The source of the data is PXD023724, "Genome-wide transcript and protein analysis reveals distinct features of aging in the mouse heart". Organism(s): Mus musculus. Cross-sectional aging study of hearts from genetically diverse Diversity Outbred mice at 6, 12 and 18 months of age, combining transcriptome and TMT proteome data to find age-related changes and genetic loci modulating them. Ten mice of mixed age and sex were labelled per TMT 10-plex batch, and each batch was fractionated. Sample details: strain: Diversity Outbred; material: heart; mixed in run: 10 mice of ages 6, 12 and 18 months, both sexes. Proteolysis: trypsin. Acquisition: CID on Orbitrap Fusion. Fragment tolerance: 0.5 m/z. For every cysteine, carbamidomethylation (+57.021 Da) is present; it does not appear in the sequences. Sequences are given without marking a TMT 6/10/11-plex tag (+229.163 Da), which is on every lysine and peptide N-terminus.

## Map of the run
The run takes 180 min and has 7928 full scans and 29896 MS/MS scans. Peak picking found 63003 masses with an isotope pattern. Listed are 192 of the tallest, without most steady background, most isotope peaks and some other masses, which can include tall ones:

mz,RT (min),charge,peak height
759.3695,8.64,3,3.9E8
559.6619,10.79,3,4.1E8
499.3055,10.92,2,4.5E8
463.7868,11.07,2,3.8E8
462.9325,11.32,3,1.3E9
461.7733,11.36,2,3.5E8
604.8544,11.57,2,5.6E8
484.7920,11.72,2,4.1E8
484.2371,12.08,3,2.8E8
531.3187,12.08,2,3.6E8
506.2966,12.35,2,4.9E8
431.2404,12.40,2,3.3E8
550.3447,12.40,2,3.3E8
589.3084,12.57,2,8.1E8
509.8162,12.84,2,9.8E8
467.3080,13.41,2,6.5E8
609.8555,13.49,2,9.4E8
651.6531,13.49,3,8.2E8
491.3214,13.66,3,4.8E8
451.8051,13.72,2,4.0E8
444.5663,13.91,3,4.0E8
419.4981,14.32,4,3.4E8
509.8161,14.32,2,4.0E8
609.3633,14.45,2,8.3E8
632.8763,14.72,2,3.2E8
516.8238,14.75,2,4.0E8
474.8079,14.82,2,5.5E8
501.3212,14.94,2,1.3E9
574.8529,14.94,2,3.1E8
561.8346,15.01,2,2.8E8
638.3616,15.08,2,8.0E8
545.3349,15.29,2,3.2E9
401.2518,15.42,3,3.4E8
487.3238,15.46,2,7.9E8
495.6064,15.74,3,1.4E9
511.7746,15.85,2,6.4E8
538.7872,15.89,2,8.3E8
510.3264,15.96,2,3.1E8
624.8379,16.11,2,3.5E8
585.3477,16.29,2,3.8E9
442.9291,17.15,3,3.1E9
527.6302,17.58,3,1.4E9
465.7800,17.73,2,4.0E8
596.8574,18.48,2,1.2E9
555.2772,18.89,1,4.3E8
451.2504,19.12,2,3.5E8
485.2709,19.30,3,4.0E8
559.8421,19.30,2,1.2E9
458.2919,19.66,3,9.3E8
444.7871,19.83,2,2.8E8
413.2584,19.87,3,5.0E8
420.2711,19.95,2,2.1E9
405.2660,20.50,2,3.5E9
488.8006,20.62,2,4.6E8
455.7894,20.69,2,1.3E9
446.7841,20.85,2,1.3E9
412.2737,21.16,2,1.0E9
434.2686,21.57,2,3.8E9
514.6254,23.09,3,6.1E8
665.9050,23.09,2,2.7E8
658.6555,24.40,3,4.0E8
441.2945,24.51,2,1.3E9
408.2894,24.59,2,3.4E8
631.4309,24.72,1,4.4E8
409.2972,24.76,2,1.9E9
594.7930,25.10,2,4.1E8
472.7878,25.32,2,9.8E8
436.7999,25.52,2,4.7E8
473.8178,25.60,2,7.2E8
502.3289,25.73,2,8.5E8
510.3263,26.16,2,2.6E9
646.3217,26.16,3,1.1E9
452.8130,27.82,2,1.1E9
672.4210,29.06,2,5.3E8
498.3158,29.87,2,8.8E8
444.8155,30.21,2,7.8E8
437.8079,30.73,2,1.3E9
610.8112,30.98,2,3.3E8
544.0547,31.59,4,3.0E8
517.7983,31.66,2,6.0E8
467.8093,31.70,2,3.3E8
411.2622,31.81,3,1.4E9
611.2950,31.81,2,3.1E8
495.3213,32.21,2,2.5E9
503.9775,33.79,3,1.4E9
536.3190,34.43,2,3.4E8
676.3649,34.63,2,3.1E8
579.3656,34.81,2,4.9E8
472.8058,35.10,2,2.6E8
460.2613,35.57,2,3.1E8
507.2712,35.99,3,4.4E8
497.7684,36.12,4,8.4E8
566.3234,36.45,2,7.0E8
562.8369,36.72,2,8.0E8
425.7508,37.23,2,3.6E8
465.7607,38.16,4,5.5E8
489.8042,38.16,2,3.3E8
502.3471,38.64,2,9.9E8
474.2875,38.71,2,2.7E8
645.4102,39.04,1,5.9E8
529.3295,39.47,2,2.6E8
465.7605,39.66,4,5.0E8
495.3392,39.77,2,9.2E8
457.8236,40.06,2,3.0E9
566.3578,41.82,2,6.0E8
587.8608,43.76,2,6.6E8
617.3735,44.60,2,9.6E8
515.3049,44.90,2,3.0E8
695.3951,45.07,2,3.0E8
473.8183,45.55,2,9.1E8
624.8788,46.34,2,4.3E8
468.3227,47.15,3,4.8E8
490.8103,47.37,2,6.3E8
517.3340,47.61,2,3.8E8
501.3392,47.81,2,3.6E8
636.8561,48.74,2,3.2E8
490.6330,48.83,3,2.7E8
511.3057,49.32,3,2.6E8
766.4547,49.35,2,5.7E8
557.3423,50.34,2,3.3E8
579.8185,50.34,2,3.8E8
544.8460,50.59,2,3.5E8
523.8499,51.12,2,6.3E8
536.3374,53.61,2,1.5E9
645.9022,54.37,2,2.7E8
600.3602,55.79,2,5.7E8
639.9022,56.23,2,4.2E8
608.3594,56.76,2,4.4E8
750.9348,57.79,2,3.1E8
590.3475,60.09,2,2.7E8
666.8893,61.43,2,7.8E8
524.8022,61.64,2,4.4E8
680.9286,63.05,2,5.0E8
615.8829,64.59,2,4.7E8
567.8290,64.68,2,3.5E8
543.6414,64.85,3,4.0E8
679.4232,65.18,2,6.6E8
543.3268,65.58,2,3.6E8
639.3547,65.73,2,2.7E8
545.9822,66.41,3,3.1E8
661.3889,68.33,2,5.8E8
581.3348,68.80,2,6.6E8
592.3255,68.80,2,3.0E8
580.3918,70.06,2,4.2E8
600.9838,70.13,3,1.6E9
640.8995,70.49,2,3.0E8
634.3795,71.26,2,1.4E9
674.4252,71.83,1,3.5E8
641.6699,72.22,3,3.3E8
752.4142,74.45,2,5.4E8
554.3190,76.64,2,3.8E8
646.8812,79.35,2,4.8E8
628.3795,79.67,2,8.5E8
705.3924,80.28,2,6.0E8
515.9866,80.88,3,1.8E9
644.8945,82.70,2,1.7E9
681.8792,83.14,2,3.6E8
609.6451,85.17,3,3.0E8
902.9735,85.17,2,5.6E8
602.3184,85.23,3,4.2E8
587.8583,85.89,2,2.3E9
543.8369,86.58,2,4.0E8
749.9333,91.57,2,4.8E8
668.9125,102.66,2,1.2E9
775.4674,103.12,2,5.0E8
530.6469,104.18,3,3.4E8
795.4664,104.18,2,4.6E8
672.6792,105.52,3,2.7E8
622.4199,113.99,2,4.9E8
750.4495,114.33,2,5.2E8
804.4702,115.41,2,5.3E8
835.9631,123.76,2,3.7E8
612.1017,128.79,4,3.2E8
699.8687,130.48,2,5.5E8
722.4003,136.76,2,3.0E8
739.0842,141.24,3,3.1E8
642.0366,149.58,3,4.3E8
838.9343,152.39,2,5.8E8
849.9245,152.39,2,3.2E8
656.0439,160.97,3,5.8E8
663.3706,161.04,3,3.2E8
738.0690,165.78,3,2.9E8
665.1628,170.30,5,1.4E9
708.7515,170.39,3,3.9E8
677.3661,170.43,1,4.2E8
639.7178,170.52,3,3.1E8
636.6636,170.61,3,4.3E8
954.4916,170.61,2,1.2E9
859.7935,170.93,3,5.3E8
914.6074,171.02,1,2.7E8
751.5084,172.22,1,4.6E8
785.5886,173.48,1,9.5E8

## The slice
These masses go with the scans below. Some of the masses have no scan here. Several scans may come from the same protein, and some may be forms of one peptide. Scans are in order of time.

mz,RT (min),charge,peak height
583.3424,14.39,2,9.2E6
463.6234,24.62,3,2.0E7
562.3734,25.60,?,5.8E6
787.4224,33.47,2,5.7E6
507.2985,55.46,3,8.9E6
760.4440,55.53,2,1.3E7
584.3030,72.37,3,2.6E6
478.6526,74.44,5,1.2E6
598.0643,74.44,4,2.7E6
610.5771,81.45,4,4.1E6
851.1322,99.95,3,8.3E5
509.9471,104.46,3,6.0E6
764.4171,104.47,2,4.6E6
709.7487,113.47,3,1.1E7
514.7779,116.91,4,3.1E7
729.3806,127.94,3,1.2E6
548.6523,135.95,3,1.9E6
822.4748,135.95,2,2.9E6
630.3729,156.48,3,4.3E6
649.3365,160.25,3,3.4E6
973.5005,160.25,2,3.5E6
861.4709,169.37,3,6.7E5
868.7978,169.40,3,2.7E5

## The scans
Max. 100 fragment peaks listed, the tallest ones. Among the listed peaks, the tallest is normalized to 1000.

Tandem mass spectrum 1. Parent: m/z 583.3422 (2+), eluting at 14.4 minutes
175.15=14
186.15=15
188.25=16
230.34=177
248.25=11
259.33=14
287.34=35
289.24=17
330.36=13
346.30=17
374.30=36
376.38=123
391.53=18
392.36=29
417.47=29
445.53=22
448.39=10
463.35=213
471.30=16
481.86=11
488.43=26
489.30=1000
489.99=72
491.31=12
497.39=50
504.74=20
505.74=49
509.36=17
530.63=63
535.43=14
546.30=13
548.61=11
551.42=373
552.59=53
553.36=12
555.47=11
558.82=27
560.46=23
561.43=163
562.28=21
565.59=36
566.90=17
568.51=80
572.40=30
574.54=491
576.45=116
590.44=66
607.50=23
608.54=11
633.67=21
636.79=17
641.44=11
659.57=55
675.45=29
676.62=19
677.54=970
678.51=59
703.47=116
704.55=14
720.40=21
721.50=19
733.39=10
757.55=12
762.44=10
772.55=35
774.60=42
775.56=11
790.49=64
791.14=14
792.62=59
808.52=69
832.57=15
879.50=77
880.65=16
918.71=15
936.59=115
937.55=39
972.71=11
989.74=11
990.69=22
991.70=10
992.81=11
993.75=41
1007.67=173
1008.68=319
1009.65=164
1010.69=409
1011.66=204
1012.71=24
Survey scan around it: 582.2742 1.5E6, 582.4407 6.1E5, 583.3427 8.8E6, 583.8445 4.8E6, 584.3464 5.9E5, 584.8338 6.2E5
Putative IDs:
- GSDTISK: almost certain
From: Endothelial cell-selective adhesion molecule (Esam, Q925F2)
Assignments: b3+ at 489.30, y4+ at 677.54, p-H2O++ at 574.54, y2+ at 463.35, y1+ at 376.38, y3+ at 576.45, b5+ at 703.47, y6+ at 879.50, b4+ at 590.44, b6+ at 790.49, y4+ 13C at 678.51, y5+ at 792.62, y4-H2O+ at 659.57, y5-H2O+ at 774.60, b2+ at 374.30, b6-H2O+ at 772.55, b1+ at 287.34, b4-H2O+ at 572.40, a5+ at 675.45, y6+ 13C at 880.65, b5+ 13C at 704.55, y5-H2O+ 13C at 775.56

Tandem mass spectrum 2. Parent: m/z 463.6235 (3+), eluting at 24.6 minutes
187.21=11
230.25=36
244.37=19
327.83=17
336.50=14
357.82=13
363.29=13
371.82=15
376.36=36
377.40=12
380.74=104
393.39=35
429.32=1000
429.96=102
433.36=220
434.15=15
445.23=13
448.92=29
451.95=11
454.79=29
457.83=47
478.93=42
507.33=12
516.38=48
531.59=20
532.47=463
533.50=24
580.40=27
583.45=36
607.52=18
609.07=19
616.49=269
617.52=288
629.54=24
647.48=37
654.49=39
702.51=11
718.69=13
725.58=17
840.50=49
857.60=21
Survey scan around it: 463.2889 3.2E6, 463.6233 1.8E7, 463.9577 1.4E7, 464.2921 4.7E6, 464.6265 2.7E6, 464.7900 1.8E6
Putative IDs:
- TRLAADVGK: almost certain
From: ADP/ATP translocase 1 (Slc25a4, P48962) (or a close relative)
Assignments: b6++ at 429.32, y3+ at 532.47, y2+ at 433.36, b6-NH3+ at 840.50, p-H2O+++ at 457.83, b7++ at 478.93, b4-NH3+ at 654.49, y4+ at 647.48, y1+ at 376.36, b3-NH3+ at 583.45, y3+ 13C at 533.50, y4-H2O+ at 629.54, b6+ at 857.60, y1+ 13C at 377.40

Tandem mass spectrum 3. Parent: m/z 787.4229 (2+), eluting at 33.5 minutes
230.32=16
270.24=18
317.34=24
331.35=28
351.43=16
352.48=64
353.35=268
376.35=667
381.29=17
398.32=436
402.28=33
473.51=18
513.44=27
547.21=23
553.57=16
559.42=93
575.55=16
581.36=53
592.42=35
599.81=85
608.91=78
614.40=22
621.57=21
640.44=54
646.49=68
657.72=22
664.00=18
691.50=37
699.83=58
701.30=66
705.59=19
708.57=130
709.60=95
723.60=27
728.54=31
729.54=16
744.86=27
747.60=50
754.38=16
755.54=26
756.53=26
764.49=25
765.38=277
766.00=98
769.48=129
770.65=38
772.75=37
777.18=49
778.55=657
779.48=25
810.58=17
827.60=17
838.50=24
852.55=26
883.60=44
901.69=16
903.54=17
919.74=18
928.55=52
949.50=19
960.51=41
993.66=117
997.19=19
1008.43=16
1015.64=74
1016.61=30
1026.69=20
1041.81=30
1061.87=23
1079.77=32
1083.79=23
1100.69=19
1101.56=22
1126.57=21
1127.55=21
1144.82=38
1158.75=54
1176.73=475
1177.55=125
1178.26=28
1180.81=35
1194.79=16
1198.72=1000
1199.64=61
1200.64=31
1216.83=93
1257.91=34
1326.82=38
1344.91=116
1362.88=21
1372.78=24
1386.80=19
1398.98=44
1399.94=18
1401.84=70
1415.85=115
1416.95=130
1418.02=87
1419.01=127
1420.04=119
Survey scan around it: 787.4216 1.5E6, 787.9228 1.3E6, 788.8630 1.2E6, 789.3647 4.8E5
Putative IDs:
- SLESTNVTDK plus a sodium ion in place of a proton (+21.982 Da), site not determined: highly likely
From: Cysteine and glycine-rich protein 3 (Csrp3, P50462)
Assignments: b9+ at 1198.72, y1+ at 376.35, p-H2O++ at 778.55, b3+ at 559.42, y7+ at 1015.64, b4+ at 646.49, b9+ 13C at 1199.64, y6+ at 928.55, b5+ at 747.60, b7+ at 960.51, a2+ at 402.28, y7+ 13C at 1016.61, y2+ at 513.44, b1+ at 317.34, y3+ at 614.40, y8-H2O+ at 1126.57

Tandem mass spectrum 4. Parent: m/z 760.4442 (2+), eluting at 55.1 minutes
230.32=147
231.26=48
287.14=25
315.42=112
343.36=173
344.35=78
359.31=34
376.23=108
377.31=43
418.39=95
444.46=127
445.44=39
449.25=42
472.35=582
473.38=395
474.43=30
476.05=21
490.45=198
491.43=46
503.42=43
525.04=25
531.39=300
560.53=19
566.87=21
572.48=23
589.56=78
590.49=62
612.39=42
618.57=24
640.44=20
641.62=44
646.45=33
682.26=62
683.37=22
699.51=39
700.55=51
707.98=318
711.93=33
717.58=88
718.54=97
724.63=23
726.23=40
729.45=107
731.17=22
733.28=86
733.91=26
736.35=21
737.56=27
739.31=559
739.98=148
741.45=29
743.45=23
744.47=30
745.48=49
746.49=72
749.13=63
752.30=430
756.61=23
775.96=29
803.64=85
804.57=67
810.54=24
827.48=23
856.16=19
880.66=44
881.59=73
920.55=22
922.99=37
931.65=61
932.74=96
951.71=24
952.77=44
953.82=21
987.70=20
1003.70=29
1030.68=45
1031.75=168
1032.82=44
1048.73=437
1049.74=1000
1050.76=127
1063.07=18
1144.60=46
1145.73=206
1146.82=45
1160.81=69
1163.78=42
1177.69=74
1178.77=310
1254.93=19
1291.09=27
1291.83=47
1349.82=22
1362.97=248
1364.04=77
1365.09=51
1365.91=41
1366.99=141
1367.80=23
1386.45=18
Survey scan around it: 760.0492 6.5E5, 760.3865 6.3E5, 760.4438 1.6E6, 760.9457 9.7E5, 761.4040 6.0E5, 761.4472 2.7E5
Putative IDs:
- LEPAYQVNK: almost certain
From: Myosin-binding protein C, cardiac-type (Mybpc3, O70468)
Assignments: b2+ at 472.35, y7+ at 1048.73, y2+ at 490.45, b1+ at 343.36, y7-NH3+ at 1031.75, a2+ at 444.46, a1+ at 315.42, y1+ at 376.23, y4+ at 717.58, b5+ at 803.64, y8+ at 1177.69, b6+ at 931.65, y4-NH3+ at 700.55, y2+ 13C at 491.43, b7+ at 1030.68, y7-NH3+ 13C at 1032.82, y5+ at 880.66, y4-H2O+ at 699.51, y6+ at 951.71, y3-NH3+ at 572.48, b4+ at 640.44

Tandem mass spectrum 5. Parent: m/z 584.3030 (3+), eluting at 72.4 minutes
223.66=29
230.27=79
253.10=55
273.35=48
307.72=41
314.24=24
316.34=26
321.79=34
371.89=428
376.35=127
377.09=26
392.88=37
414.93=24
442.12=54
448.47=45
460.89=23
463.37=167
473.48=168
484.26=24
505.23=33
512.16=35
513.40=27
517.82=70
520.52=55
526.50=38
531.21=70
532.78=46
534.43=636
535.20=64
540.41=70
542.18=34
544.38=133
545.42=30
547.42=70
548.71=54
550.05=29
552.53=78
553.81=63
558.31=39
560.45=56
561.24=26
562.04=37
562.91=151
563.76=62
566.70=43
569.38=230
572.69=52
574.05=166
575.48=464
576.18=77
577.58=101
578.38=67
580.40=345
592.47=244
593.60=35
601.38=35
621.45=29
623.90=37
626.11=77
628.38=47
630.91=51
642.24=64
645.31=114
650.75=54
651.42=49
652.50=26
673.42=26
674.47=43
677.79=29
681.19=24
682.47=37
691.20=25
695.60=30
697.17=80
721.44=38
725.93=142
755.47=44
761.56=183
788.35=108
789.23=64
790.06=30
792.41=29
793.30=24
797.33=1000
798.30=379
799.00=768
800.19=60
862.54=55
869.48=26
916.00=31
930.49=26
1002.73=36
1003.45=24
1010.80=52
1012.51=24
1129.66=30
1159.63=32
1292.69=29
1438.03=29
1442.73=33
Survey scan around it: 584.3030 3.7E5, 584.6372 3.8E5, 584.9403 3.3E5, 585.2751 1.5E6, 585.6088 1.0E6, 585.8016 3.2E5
Putative IDs:
- AFSGYLGPDESK plus a sodium ion in place of a proton (+21.982 Da), site not determined: highly likely
From: S-formylglutathione hydrolase (Esd, Q9R0P3)
Assignments: y8++ or b9++ at 580.40, y3+ or b4+ at 592.47, y2+ at 463.37, y11++ at 725.93, y1+ at 376.35, a1+ at 273.35, b2+ at 448.47, b5+ at 755.47

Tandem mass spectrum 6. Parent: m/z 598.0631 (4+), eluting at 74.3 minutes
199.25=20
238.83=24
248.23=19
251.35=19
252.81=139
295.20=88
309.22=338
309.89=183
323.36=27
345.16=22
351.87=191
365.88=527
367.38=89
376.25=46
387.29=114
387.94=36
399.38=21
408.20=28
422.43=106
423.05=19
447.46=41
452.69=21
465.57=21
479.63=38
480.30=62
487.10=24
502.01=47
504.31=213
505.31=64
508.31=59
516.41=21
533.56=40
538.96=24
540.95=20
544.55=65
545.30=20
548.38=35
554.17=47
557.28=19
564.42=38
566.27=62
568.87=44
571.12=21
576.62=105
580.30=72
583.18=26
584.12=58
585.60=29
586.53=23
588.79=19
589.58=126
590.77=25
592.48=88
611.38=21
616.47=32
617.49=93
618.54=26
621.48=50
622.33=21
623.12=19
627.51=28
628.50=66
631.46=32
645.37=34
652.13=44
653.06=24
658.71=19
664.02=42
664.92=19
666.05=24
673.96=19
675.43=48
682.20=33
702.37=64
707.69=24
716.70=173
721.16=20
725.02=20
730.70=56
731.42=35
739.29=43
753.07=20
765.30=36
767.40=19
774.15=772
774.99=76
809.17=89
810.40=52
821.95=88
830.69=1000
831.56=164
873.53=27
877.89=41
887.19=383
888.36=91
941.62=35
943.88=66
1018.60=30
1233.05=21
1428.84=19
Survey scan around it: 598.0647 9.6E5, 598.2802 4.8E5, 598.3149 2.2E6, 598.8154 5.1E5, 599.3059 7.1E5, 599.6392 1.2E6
Putative IDs:
- HHLIIN(+0.98)EATLEDAGHYAVR: highly likely
From: Myosin-binding protein C, cardiac-type (Mybpc3, O70468)
Assignments: y15++ at 830.69, y14++ at 774.15, b4++ at 365.88, y16++ at 887.19, b3++ at 309.22, b2+ at 504.31, y6++ at 351.87, y13++ at 716.70, b2++ at 252.81, a3+ at 589.58, y7++ at 387.29, b5++ at 422.43, b3+ at 617.49, b12++ at 809.17, b1+ at 367.38, y6+ at 702.37, b2+ 13C at 505.31, y4+ at 508.31, b4+ at 730.70, y5+ at 645.37, y11++ at 616.47, b3+ 13C at 618.54, y3+ at 345.16

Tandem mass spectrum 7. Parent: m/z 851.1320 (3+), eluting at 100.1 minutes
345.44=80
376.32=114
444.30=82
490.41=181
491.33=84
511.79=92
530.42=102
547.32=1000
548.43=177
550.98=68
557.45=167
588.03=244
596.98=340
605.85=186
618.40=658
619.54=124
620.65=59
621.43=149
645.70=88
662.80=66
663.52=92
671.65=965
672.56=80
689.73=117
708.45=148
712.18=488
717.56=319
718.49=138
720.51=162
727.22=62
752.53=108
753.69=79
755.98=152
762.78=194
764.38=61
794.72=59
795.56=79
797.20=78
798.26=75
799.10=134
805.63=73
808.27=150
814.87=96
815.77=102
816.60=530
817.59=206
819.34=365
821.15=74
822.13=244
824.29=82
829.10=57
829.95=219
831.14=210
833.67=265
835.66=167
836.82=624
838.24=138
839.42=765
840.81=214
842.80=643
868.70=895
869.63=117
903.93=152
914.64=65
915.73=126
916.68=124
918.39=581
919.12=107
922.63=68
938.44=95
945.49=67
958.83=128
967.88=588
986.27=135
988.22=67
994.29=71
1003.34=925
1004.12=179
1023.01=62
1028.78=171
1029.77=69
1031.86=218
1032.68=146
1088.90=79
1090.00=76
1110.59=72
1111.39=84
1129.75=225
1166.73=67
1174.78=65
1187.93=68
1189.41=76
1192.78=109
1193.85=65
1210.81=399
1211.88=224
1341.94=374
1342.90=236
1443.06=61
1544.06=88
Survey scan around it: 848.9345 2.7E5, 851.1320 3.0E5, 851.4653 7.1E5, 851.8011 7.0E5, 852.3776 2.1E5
Putative IDs:
- IHLDCPGSTPDTIVVVAGNK: almost certain
From: a variant or close relative of Myosin-binding protein C, cardiac-type (Mybpc3, O70468)
Assignments: y3+ at 547.32, y11++ at 671.65, b17++ at 1003.34, b14++ or b5+ at 868.70, y4+ at 618.40, y15++ at 842.80, b16++ at 967.88, b15++ at 918.39, y6+ at 816.60, b11++ at 712.18, b9+ at 1210.81, y11+ at 1341.94, b13++ at 819.34, y5+ at 717.56, y11+ 13C at 1342.90, y9+ at 1129.75, b9+ 13C at 1211.88, b18++ at 1031.86, y6+ 13C at 817.59, b12++ at 762.78, b9++ at 605.85, y2+ at 490.41, y3+ 13C at 548.43, y8+ at 1028.78, b4+ at 708.45, y5+ 13C at 718.49, b16-H2O++ at 958.83, y7+ at 915.73, y4+ 13C at 619.54, y1+ at 376.32, b9-H2O+ at 1192.78, y3-NH3+ at 530.42, b7++ at 511.79, b19++ at 1088.90, b17-H2O++ at 994.29, y8+ 13C at 1029.77, y16++ at 922.63, b9-H2O+ 13C at 1193.85, y12+ at 1443.06

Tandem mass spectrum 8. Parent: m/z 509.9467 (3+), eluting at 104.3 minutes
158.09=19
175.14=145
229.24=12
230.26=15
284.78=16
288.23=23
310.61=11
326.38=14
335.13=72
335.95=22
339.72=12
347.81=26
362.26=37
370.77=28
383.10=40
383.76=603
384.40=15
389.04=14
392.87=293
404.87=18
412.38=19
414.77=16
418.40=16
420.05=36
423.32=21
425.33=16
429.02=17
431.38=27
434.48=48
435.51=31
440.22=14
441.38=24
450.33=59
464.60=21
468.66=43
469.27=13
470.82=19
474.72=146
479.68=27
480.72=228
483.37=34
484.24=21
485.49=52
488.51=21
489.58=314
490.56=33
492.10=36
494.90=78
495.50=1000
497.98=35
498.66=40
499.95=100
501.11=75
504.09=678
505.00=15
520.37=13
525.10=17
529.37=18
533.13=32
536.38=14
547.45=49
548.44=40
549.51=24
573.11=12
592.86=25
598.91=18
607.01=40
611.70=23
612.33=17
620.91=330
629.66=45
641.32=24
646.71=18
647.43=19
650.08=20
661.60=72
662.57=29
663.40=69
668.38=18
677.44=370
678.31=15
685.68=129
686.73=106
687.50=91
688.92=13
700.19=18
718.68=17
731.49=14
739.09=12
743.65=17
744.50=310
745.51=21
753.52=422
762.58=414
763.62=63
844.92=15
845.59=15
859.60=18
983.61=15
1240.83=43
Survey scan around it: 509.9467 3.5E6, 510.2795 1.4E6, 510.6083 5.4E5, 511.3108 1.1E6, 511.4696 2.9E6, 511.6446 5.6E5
Putative IDs:
- NSPTDTILFIR with a sodium ion in place of a proton (+21.982 Da) (unlocalised): highly likely
From: Myosin-binding protein C, cardiac-type (Mybpc3, O70468)
Assignments: p-H2O+++ at 504.09, b5++ at 383.76, y6+ at 762.58, b10++ at 677.44, b9++ at 620.91, y1+ at 175.14, y5+ at 661.60, y6+ 13C at 763.62, y7++ at 450.33, b8++ at 547.45, b6++ at 434.48, b9+ at 1240.83, y5+ 13C at 662.57, b2+ at 431.38, y10++ at 592.86, y2+ at 288.23

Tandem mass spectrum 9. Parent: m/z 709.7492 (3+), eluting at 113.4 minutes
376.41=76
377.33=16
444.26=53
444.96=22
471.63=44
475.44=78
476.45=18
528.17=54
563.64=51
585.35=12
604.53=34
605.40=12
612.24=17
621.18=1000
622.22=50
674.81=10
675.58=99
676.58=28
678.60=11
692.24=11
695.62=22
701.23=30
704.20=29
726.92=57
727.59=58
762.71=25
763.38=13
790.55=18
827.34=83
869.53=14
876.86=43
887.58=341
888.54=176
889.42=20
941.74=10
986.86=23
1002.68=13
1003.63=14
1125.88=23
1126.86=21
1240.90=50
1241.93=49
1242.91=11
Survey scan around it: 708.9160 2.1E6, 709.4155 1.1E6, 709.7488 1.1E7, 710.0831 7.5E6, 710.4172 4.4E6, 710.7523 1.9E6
Putative IDs:
- IRLTVELADPDAEVK: almost certain
From: Myosin-binding protein C, cardiac-type (Mybpc3, O70468)
Assignments: b9++ at 621.18, y6+ at 887.58, y6+ 13C at 888.54, y4+ at 675.58, b13++ at 827.34, y2+ at 475.44, y1+ at 376.41, b7++ at 528.17, b8++ at 563.64, b9+ at 1240.90, b9+ 13C at 1241.93, b14++ at 876.86, y3+ at 604.53, y4+ 13C at 676.58, b12++ at 762.71, b8+ at 1125.88, b4-H2O+ at 695.62, b8+ 13C at 1126.86, y5+ at 790.55, y2+ 13C at 476.45, y1+ 13C at 377.33, y7+ at 1002.68, y3+ 13C at 605.40, b6+ at 941.74

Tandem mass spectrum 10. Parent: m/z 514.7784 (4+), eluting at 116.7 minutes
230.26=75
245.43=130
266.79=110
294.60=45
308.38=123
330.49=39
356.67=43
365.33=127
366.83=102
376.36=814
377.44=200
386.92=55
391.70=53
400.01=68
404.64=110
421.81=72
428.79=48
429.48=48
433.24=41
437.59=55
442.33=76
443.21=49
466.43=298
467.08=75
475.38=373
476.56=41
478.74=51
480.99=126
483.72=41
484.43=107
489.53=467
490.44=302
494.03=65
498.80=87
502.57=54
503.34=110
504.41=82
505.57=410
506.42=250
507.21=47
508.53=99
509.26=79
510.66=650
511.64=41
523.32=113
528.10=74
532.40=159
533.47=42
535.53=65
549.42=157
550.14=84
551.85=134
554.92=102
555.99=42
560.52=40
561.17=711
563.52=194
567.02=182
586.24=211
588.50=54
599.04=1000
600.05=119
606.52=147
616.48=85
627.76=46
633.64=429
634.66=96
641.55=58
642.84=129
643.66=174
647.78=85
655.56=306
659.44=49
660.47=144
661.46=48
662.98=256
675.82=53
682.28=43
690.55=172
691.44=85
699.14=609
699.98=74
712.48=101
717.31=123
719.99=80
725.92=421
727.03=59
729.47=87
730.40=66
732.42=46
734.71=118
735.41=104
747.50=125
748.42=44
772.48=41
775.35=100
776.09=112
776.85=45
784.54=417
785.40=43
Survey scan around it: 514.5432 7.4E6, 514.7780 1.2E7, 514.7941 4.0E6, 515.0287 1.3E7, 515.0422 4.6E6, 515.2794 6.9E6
Putative IDs: no reliable match

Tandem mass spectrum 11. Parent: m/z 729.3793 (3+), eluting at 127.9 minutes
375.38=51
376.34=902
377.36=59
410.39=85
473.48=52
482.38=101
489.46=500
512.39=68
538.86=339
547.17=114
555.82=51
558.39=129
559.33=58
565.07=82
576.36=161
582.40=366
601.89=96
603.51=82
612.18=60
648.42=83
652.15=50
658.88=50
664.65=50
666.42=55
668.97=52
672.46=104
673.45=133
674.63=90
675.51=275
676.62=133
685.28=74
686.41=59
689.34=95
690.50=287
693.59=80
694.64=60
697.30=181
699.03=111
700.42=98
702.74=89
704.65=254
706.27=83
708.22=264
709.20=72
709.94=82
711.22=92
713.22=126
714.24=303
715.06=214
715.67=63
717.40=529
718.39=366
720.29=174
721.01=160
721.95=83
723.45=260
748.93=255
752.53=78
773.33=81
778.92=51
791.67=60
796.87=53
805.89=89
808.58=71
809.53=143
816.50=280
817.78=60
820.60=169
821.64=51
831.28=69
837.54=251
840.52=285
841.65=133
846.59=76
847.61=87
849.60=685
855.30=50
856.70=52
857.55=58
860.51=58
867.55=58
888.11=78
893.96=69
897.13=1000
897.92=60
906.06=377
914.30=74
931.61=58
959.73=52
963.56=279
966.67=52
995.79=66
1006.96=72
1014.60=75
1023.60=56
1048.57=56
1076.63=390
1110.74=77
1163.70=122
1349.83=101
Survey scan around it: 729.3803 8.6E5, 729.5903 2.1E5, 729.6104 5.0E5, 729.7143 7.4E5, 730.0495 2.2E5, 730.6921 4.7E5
Putative IDs:
- DGGEEVFLSGEFNSLK: almost certain
From: 2,4-dienoyl-CoA reductase [(3E)-enoyl-CoA-producing], mitochondrial (Decr1, Q9CQ62)
Assignments: b15-H2O++ at 897.13, y1+ at 376.34, b14++ at 849.60, b5+ at 717.40, y2+ at 489.46, b8+ at 1076.63, b15++ at 906.06, b9++ at 582.40, b8++ at 538.86, y4+ at 690.50, b14-H2O++ at 840.52, b6+ at 816.50, b7+ at 963.56, b11++ at 675.51, p-H2O+++ at 723.45, b12++ at 748.93, y5+ at 837.54, y5-NH3+ at 820.60, y3+ at 576.36, y4-NH3+ at 673.45, b9+ at 1163.70, y4-H2O+ at 672.46, b11+ at 1349.83, b10-H2O++ at 601.89, b13++ at 805.89, y8+ at 1110.74, y7++ at 512.39, y1+ 13C at 377.36, y7+ at 1023.60, b11-H2O++ at 666.42, y6+ at 966.67, y5-NH3+ 13C at 821.64, y8++ at 555.82

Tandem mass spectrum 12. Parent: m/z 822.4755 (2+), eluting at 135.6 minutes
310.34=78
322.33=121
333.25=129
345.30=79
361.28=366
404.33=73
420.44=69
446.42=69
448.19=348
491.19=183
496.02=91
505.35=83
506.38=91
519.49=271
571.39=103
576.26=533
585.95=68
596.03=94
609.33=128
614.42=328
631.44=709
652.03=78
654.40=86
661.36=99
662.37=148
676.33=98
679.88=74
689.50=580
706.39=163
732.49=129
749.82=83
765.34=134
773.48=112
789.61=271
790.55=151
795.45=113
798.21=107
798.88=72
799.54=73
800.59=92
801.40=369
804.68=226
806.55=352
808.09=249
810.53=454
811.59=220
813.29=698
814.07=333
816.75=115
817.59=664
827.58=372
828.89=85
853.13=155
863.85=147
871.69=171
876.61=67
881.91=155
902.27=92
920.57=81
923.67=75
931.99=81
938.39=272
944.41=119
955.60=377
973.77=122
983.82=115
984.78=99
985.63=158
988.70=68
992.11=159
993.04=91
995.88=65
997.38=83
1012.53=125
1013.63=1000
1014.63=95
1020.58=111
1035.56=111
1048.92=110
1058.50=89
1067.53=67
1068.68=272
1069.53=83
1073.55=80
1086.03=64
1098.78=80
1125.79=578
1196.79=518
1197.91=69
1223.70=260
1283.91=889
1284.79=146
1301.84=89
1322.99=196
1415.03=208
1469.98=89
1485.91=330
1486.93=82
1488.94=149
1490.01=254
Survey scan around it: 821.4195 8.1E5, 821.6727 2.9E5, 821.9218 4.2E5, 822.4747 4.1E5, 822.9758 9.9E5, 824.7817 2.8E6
Putative IDs:
- MSAGLQPVPIVFR: almost certain
From: Pyruvate dehydrogenase E1 component subunit beta, mitochondrial (Pdhb, Q9D051)
Assignments: b8+ at 1013.63, y12+ at 1283.91, y5+ at 631.44, p-H2O++ at 813.29, b6+ at 817.59, b5+ at 689.50, y10+ at 1125.79, b4+ at 576.26, y11+ at 1196.79, y8+ at 955.60, y7+ at 827.58, b1+ at 361.28, b2+ at 448.19, y9+ at 1068.68, b3+ at 519.49, b10+ at 1223.70, b11+ at 1322.99, y12+ 13C at 1284.79, a1+ at 333.25, y2+ at 322.33, a5+ at 661.36, b8+ 13C at 1014.63, b12+ at 1469.98, y9+ 13C at 1069.53, b6-H2O+ at 799.54, y3-NH3+ at 404.33, y11+ 13C at 1197.91, a2+ at 420.44

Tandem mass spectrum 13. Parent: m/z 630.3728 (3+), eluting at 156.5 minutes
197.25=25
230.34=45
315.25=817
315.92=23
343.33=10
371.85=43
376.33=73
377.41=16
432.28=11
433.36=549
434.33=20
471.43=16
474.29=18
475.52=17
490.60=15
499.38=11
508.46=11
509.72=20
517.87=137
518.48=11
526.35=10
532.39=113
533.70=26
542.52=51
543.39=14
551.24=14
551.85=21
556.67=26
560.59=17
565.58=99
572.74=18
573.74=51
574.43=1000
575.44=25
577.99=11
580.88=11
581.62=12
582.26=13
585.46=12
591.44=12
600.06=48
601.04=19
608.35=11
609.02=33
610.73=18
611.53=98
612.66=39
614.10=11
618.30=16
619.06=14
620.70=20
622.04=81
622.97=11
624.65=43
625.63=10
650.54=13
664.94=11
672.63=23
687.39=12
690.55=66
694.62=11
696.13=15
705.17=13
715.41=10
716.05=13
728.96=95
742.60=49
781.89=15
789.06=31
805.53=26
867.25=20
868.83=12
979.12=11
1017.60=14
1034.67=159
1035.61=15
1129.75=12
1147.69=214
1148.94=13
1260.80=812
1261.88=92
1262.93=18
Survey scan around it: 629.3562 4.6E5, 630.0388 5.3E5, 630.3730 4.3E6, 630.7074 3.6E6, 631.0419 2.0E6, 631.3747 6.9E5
Putative IDs:
- IFTVDNN(+0.98)LLPVGK: about even
- IFTVDN(+0.98)NLLPVGK: about even
The doubt is over which residue is modified.
From: Complement C3 (C3, P01027)
Assignments (top candidate): b8++ at 574.43, a1+ or y4++ at 315.25, b9+ at 1260.80, y2+ at 433.36, b8+ at 1147.69, b7+ at 1034.67, b7++ at 517.87, y3+ at 532.39, b8-H2O++ at 565.58, y4-H2O+ at 611.53, b11++ at 728.96, b9+ 13C at 1261.88, b9-H2O++ at 622.04, y1+ at 376.33, b4+ at 690.55, y5+ at 742.60, y5++ at 371.85, p-H2O+++ at 624.65, y4-H2O+ 13C at 612.66, b5+ at 805.53, b4-H2O+ at 672.63, y2+ 13C at 434.33, y1+ 13C at 377.41, b7+ 13C at 1035.61

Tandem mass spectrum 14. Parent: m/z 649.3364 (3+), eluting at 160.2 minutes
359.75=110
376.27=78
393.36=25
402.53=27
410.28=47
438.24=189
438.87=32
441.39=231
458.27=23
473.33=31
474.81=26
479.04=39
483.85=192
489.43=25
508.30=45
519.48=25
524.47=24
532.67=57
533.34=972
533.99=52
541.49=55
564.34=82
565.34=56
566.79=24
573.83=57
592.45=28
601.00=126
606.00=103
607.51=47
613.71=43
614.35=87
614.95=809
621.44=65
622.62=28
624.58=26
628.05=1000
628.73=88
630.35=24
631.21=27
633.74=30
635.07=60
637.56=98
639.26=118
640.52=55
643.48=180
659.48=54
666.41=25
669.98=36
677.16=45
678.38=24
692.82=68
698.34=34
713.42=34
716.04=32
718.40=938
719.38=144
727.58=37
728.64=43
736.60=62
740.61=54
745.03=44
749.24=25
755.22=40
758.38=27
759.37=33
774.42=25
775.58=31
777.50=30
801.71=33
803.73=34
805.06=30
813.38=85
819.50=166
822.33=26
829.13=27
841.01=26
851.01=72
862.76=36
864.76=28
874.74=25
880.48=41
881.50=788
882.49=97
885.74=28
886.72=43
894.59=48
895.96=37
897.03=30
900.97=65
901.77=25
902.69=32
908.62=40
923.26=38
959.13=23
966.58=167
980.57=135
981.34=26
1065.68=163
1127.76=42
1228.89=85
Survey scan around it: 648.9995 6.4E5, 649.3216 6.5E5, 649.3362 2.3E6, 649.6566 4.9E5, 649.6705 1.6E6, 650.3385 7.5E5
Putative IDs:
- GATSLCFVYPLDFAR: almost certain
From: ADP/ATP translocase 1 (Slc25a4, P48962) (or a close relative)
Assignments: b8++ at 533.34, y6+ at 718.40, b9++ at 614.95, y7+ at 881.50, y7++ or b3-H2O+ at 441.39, b7++ at 483.85, p-H2O+++ at 643.48, b7+ at 966.58, b6+ at 819.50, b8+ at 1065.68, y6+ 13C at 719.38, y8+ at 980.57, y6++ at 359.75, b9-H2O++ at 606.00, y7+ 13C at 882.49, y9++ at 564.34, y5+ at 621.44, b5+ at 659.48, y4+ at 508.30, y5+ 13C at 622.62, y3+ at 393.36

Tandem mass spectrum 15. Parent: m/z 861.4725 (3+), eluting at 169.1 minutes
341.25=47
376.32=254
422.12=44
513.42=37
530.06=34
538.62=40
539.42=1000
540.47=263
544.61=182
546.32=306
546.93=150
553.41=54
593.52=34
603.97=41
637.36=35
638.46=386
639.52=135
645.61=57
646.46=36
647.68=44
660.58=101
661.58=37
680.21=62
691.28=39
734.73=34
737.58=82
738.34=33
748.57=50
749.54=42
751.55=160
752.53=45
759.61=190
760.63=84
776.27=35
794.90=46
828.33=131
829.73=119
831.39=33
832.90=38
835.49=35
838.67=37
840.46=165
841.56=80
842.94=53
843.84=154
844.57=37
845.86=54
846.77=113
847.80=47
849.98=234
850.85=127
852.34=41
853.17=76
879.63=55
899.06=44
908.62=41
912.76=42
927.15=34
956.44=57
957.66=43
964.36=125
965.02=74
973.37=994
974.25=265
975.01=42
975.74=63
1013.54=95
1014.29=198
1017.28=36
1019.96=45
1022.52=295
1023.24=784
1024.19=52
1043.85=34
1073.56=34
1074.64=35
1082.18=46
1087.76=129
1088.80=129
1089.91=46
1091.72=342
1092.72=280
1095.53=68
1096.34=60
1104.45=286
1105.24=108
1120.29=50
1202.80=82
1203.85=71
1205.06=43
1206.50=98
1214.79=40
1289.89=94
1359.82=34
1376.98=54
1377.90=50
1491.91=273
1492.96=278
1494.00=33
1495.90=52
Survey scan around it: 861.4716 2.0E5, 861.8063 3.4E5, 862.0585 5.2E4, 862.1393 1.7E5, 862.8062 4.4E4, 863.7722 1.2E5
Putative IDs:
- GLLFVTNIDSSDPDQLVYK: almost certain
From: Integrin alpha-7 (Itga7, Q61738)
Assignments: y2+ at 539.42, b16++ at 973.37, y3+ at 638.46, y7+ at 1091.72, y7++ at 546.32, b17++ at 1022.52, b18++ at 1104.45, y7+ 13C at 1092.72, b12+ 13C at 1492.96, b12+ at 1491.91, y2+ 13C at 540.47, y1+ at 376.32, b5+ at 759.61, b8++ at 544.61, y4+ at 751.55, y3+ 13C at 639.52, b8+ at 1087.76, b16-H2O++ at 964.36, b4+ at 660.58, b17-H2O++ at 1013.54, b10+ at 1289.89, b5+ 13C at 760.63, b9+ at 1202.80, b12-H2O++ at 737.58, b9+ 13C at 1203.85, y5+ at 879.63, y11+ at 1495.90, y11++ at 748.57, y4+ 13C at 752.53, b4+ 13C at 661.58, b3+ at 513.42, y7-NH3+ at 1074.64, b11-NH3+ at 1359.82

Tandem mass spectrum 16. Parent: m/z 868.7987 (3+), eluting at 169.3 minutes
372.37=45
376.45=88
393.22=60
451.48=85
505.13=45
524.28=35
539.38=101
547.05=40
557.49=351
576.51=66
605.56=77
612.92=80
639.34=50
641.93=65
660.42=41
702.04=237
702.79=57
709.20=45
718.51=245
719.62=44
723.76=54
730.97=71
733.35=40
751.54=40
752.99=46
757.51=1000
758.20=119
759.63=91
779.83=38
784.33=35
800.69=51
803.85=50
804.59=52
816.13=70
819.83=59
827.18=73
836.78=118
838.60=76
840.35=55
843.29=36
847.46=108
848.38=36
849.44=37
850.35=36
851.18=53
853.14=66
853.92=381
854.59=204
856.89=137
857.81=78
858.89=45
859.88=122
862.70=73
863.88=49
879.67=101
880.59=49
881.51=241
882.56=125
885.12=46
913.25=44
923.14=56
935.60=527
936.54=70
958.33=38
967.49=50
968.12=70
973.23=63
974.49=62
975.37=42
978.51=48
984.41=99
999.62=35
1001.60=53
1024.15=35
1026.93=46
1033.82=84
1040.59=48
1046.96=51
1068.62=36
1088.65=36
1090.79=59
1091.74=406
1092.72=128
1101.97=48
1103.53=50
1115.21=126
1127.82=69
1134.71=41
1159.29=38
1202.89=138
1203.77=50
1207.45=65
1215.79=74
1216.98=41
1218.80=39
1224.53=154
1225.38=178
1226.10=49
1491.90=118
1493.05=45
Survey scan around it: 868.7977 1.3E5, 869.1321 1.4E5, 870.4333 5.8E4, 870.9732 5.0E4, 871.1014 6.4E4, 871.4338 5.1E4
Putative IDs: unassigned

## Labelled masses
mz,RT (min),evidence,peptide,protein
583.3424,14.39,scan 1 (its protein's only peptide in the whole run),GSDTISK,Esam (rests on one peptide)
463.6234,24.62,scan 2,TRLAADVGK,Slc25a4 (or a close relative)
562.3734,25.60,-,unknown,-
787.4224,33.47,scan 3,"SLESTNVTDK plus a sodium ion in place of a proton (+21.982 Da), site not determined",Csrp3
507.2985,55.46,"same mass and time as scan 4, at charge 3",LEPAYQVNK,Mybpc3
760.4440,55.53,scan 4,LEPAYQVNK,Mybpc3
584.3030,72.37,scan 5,AFSGYLGPDESK with a sodium ion in place of a proton (+21.982 Da) (unlocalised),Esd
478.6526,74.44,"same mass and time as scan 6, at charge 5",HHLIIN(+0.98)EATLEDAGHYAVR,Mybpc3
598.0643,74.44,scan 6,HHLIIN(+0.98)EATLEDAGHYAVR,Mybpc3
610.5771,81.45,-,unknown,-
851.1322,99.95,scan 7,IHLDCPGSTPDTIVVVAGNK,a variant or close relative of Mybpc3
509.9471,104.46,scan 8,"NSPTDTILFIR plus a sodium ion in place of a proton (+21.982 Da), site not determined",Mybpc3
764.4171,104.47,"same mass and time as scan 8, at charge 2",NSPTDTILFIR with a sodium ion in place of a proton (+21.982 Da); the site is not settled,Mybpc3
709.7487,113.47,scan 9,IRLTVELADPDAEVK,Mybpc3
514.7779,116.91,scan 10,unknown,-
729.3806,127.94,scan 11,DGGEEVFLSGEFNSLK,Decr1
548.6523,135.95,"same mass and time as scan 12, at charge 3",MSAGLQPVPIVFR,Pdhb
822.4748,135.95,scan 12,MSAGLQPVPIVFR,Pdhb
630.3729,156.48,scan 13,IFTVDNN(+0.98)LLPVGK (site uncertain),C3
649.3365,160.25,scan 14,GATSLCFVYPLDFAR,Slc25a4 (or a close relative)
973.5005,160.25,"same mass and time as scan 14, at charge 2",GATSLCFVYPLDFAR,Slc25a4 (or a close relative)
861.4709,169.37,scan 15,GLLFVTNIDSSDPDQLVYK,Itga7
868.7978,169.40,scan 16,unknown,-

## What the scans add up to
- Scans 2 and 14: 2 peptides of ADP/ATP translocase 1 (Slc25a4, P48962). These scans cover residues 124-147 of its 298 residues. Each could also come from a close relative.
- Scans 4, 6, 7, 8 and 9: 5 peptides of Myosin-binding protein C, cardiac-type (Mybpc3, O70468) or of its close relatives.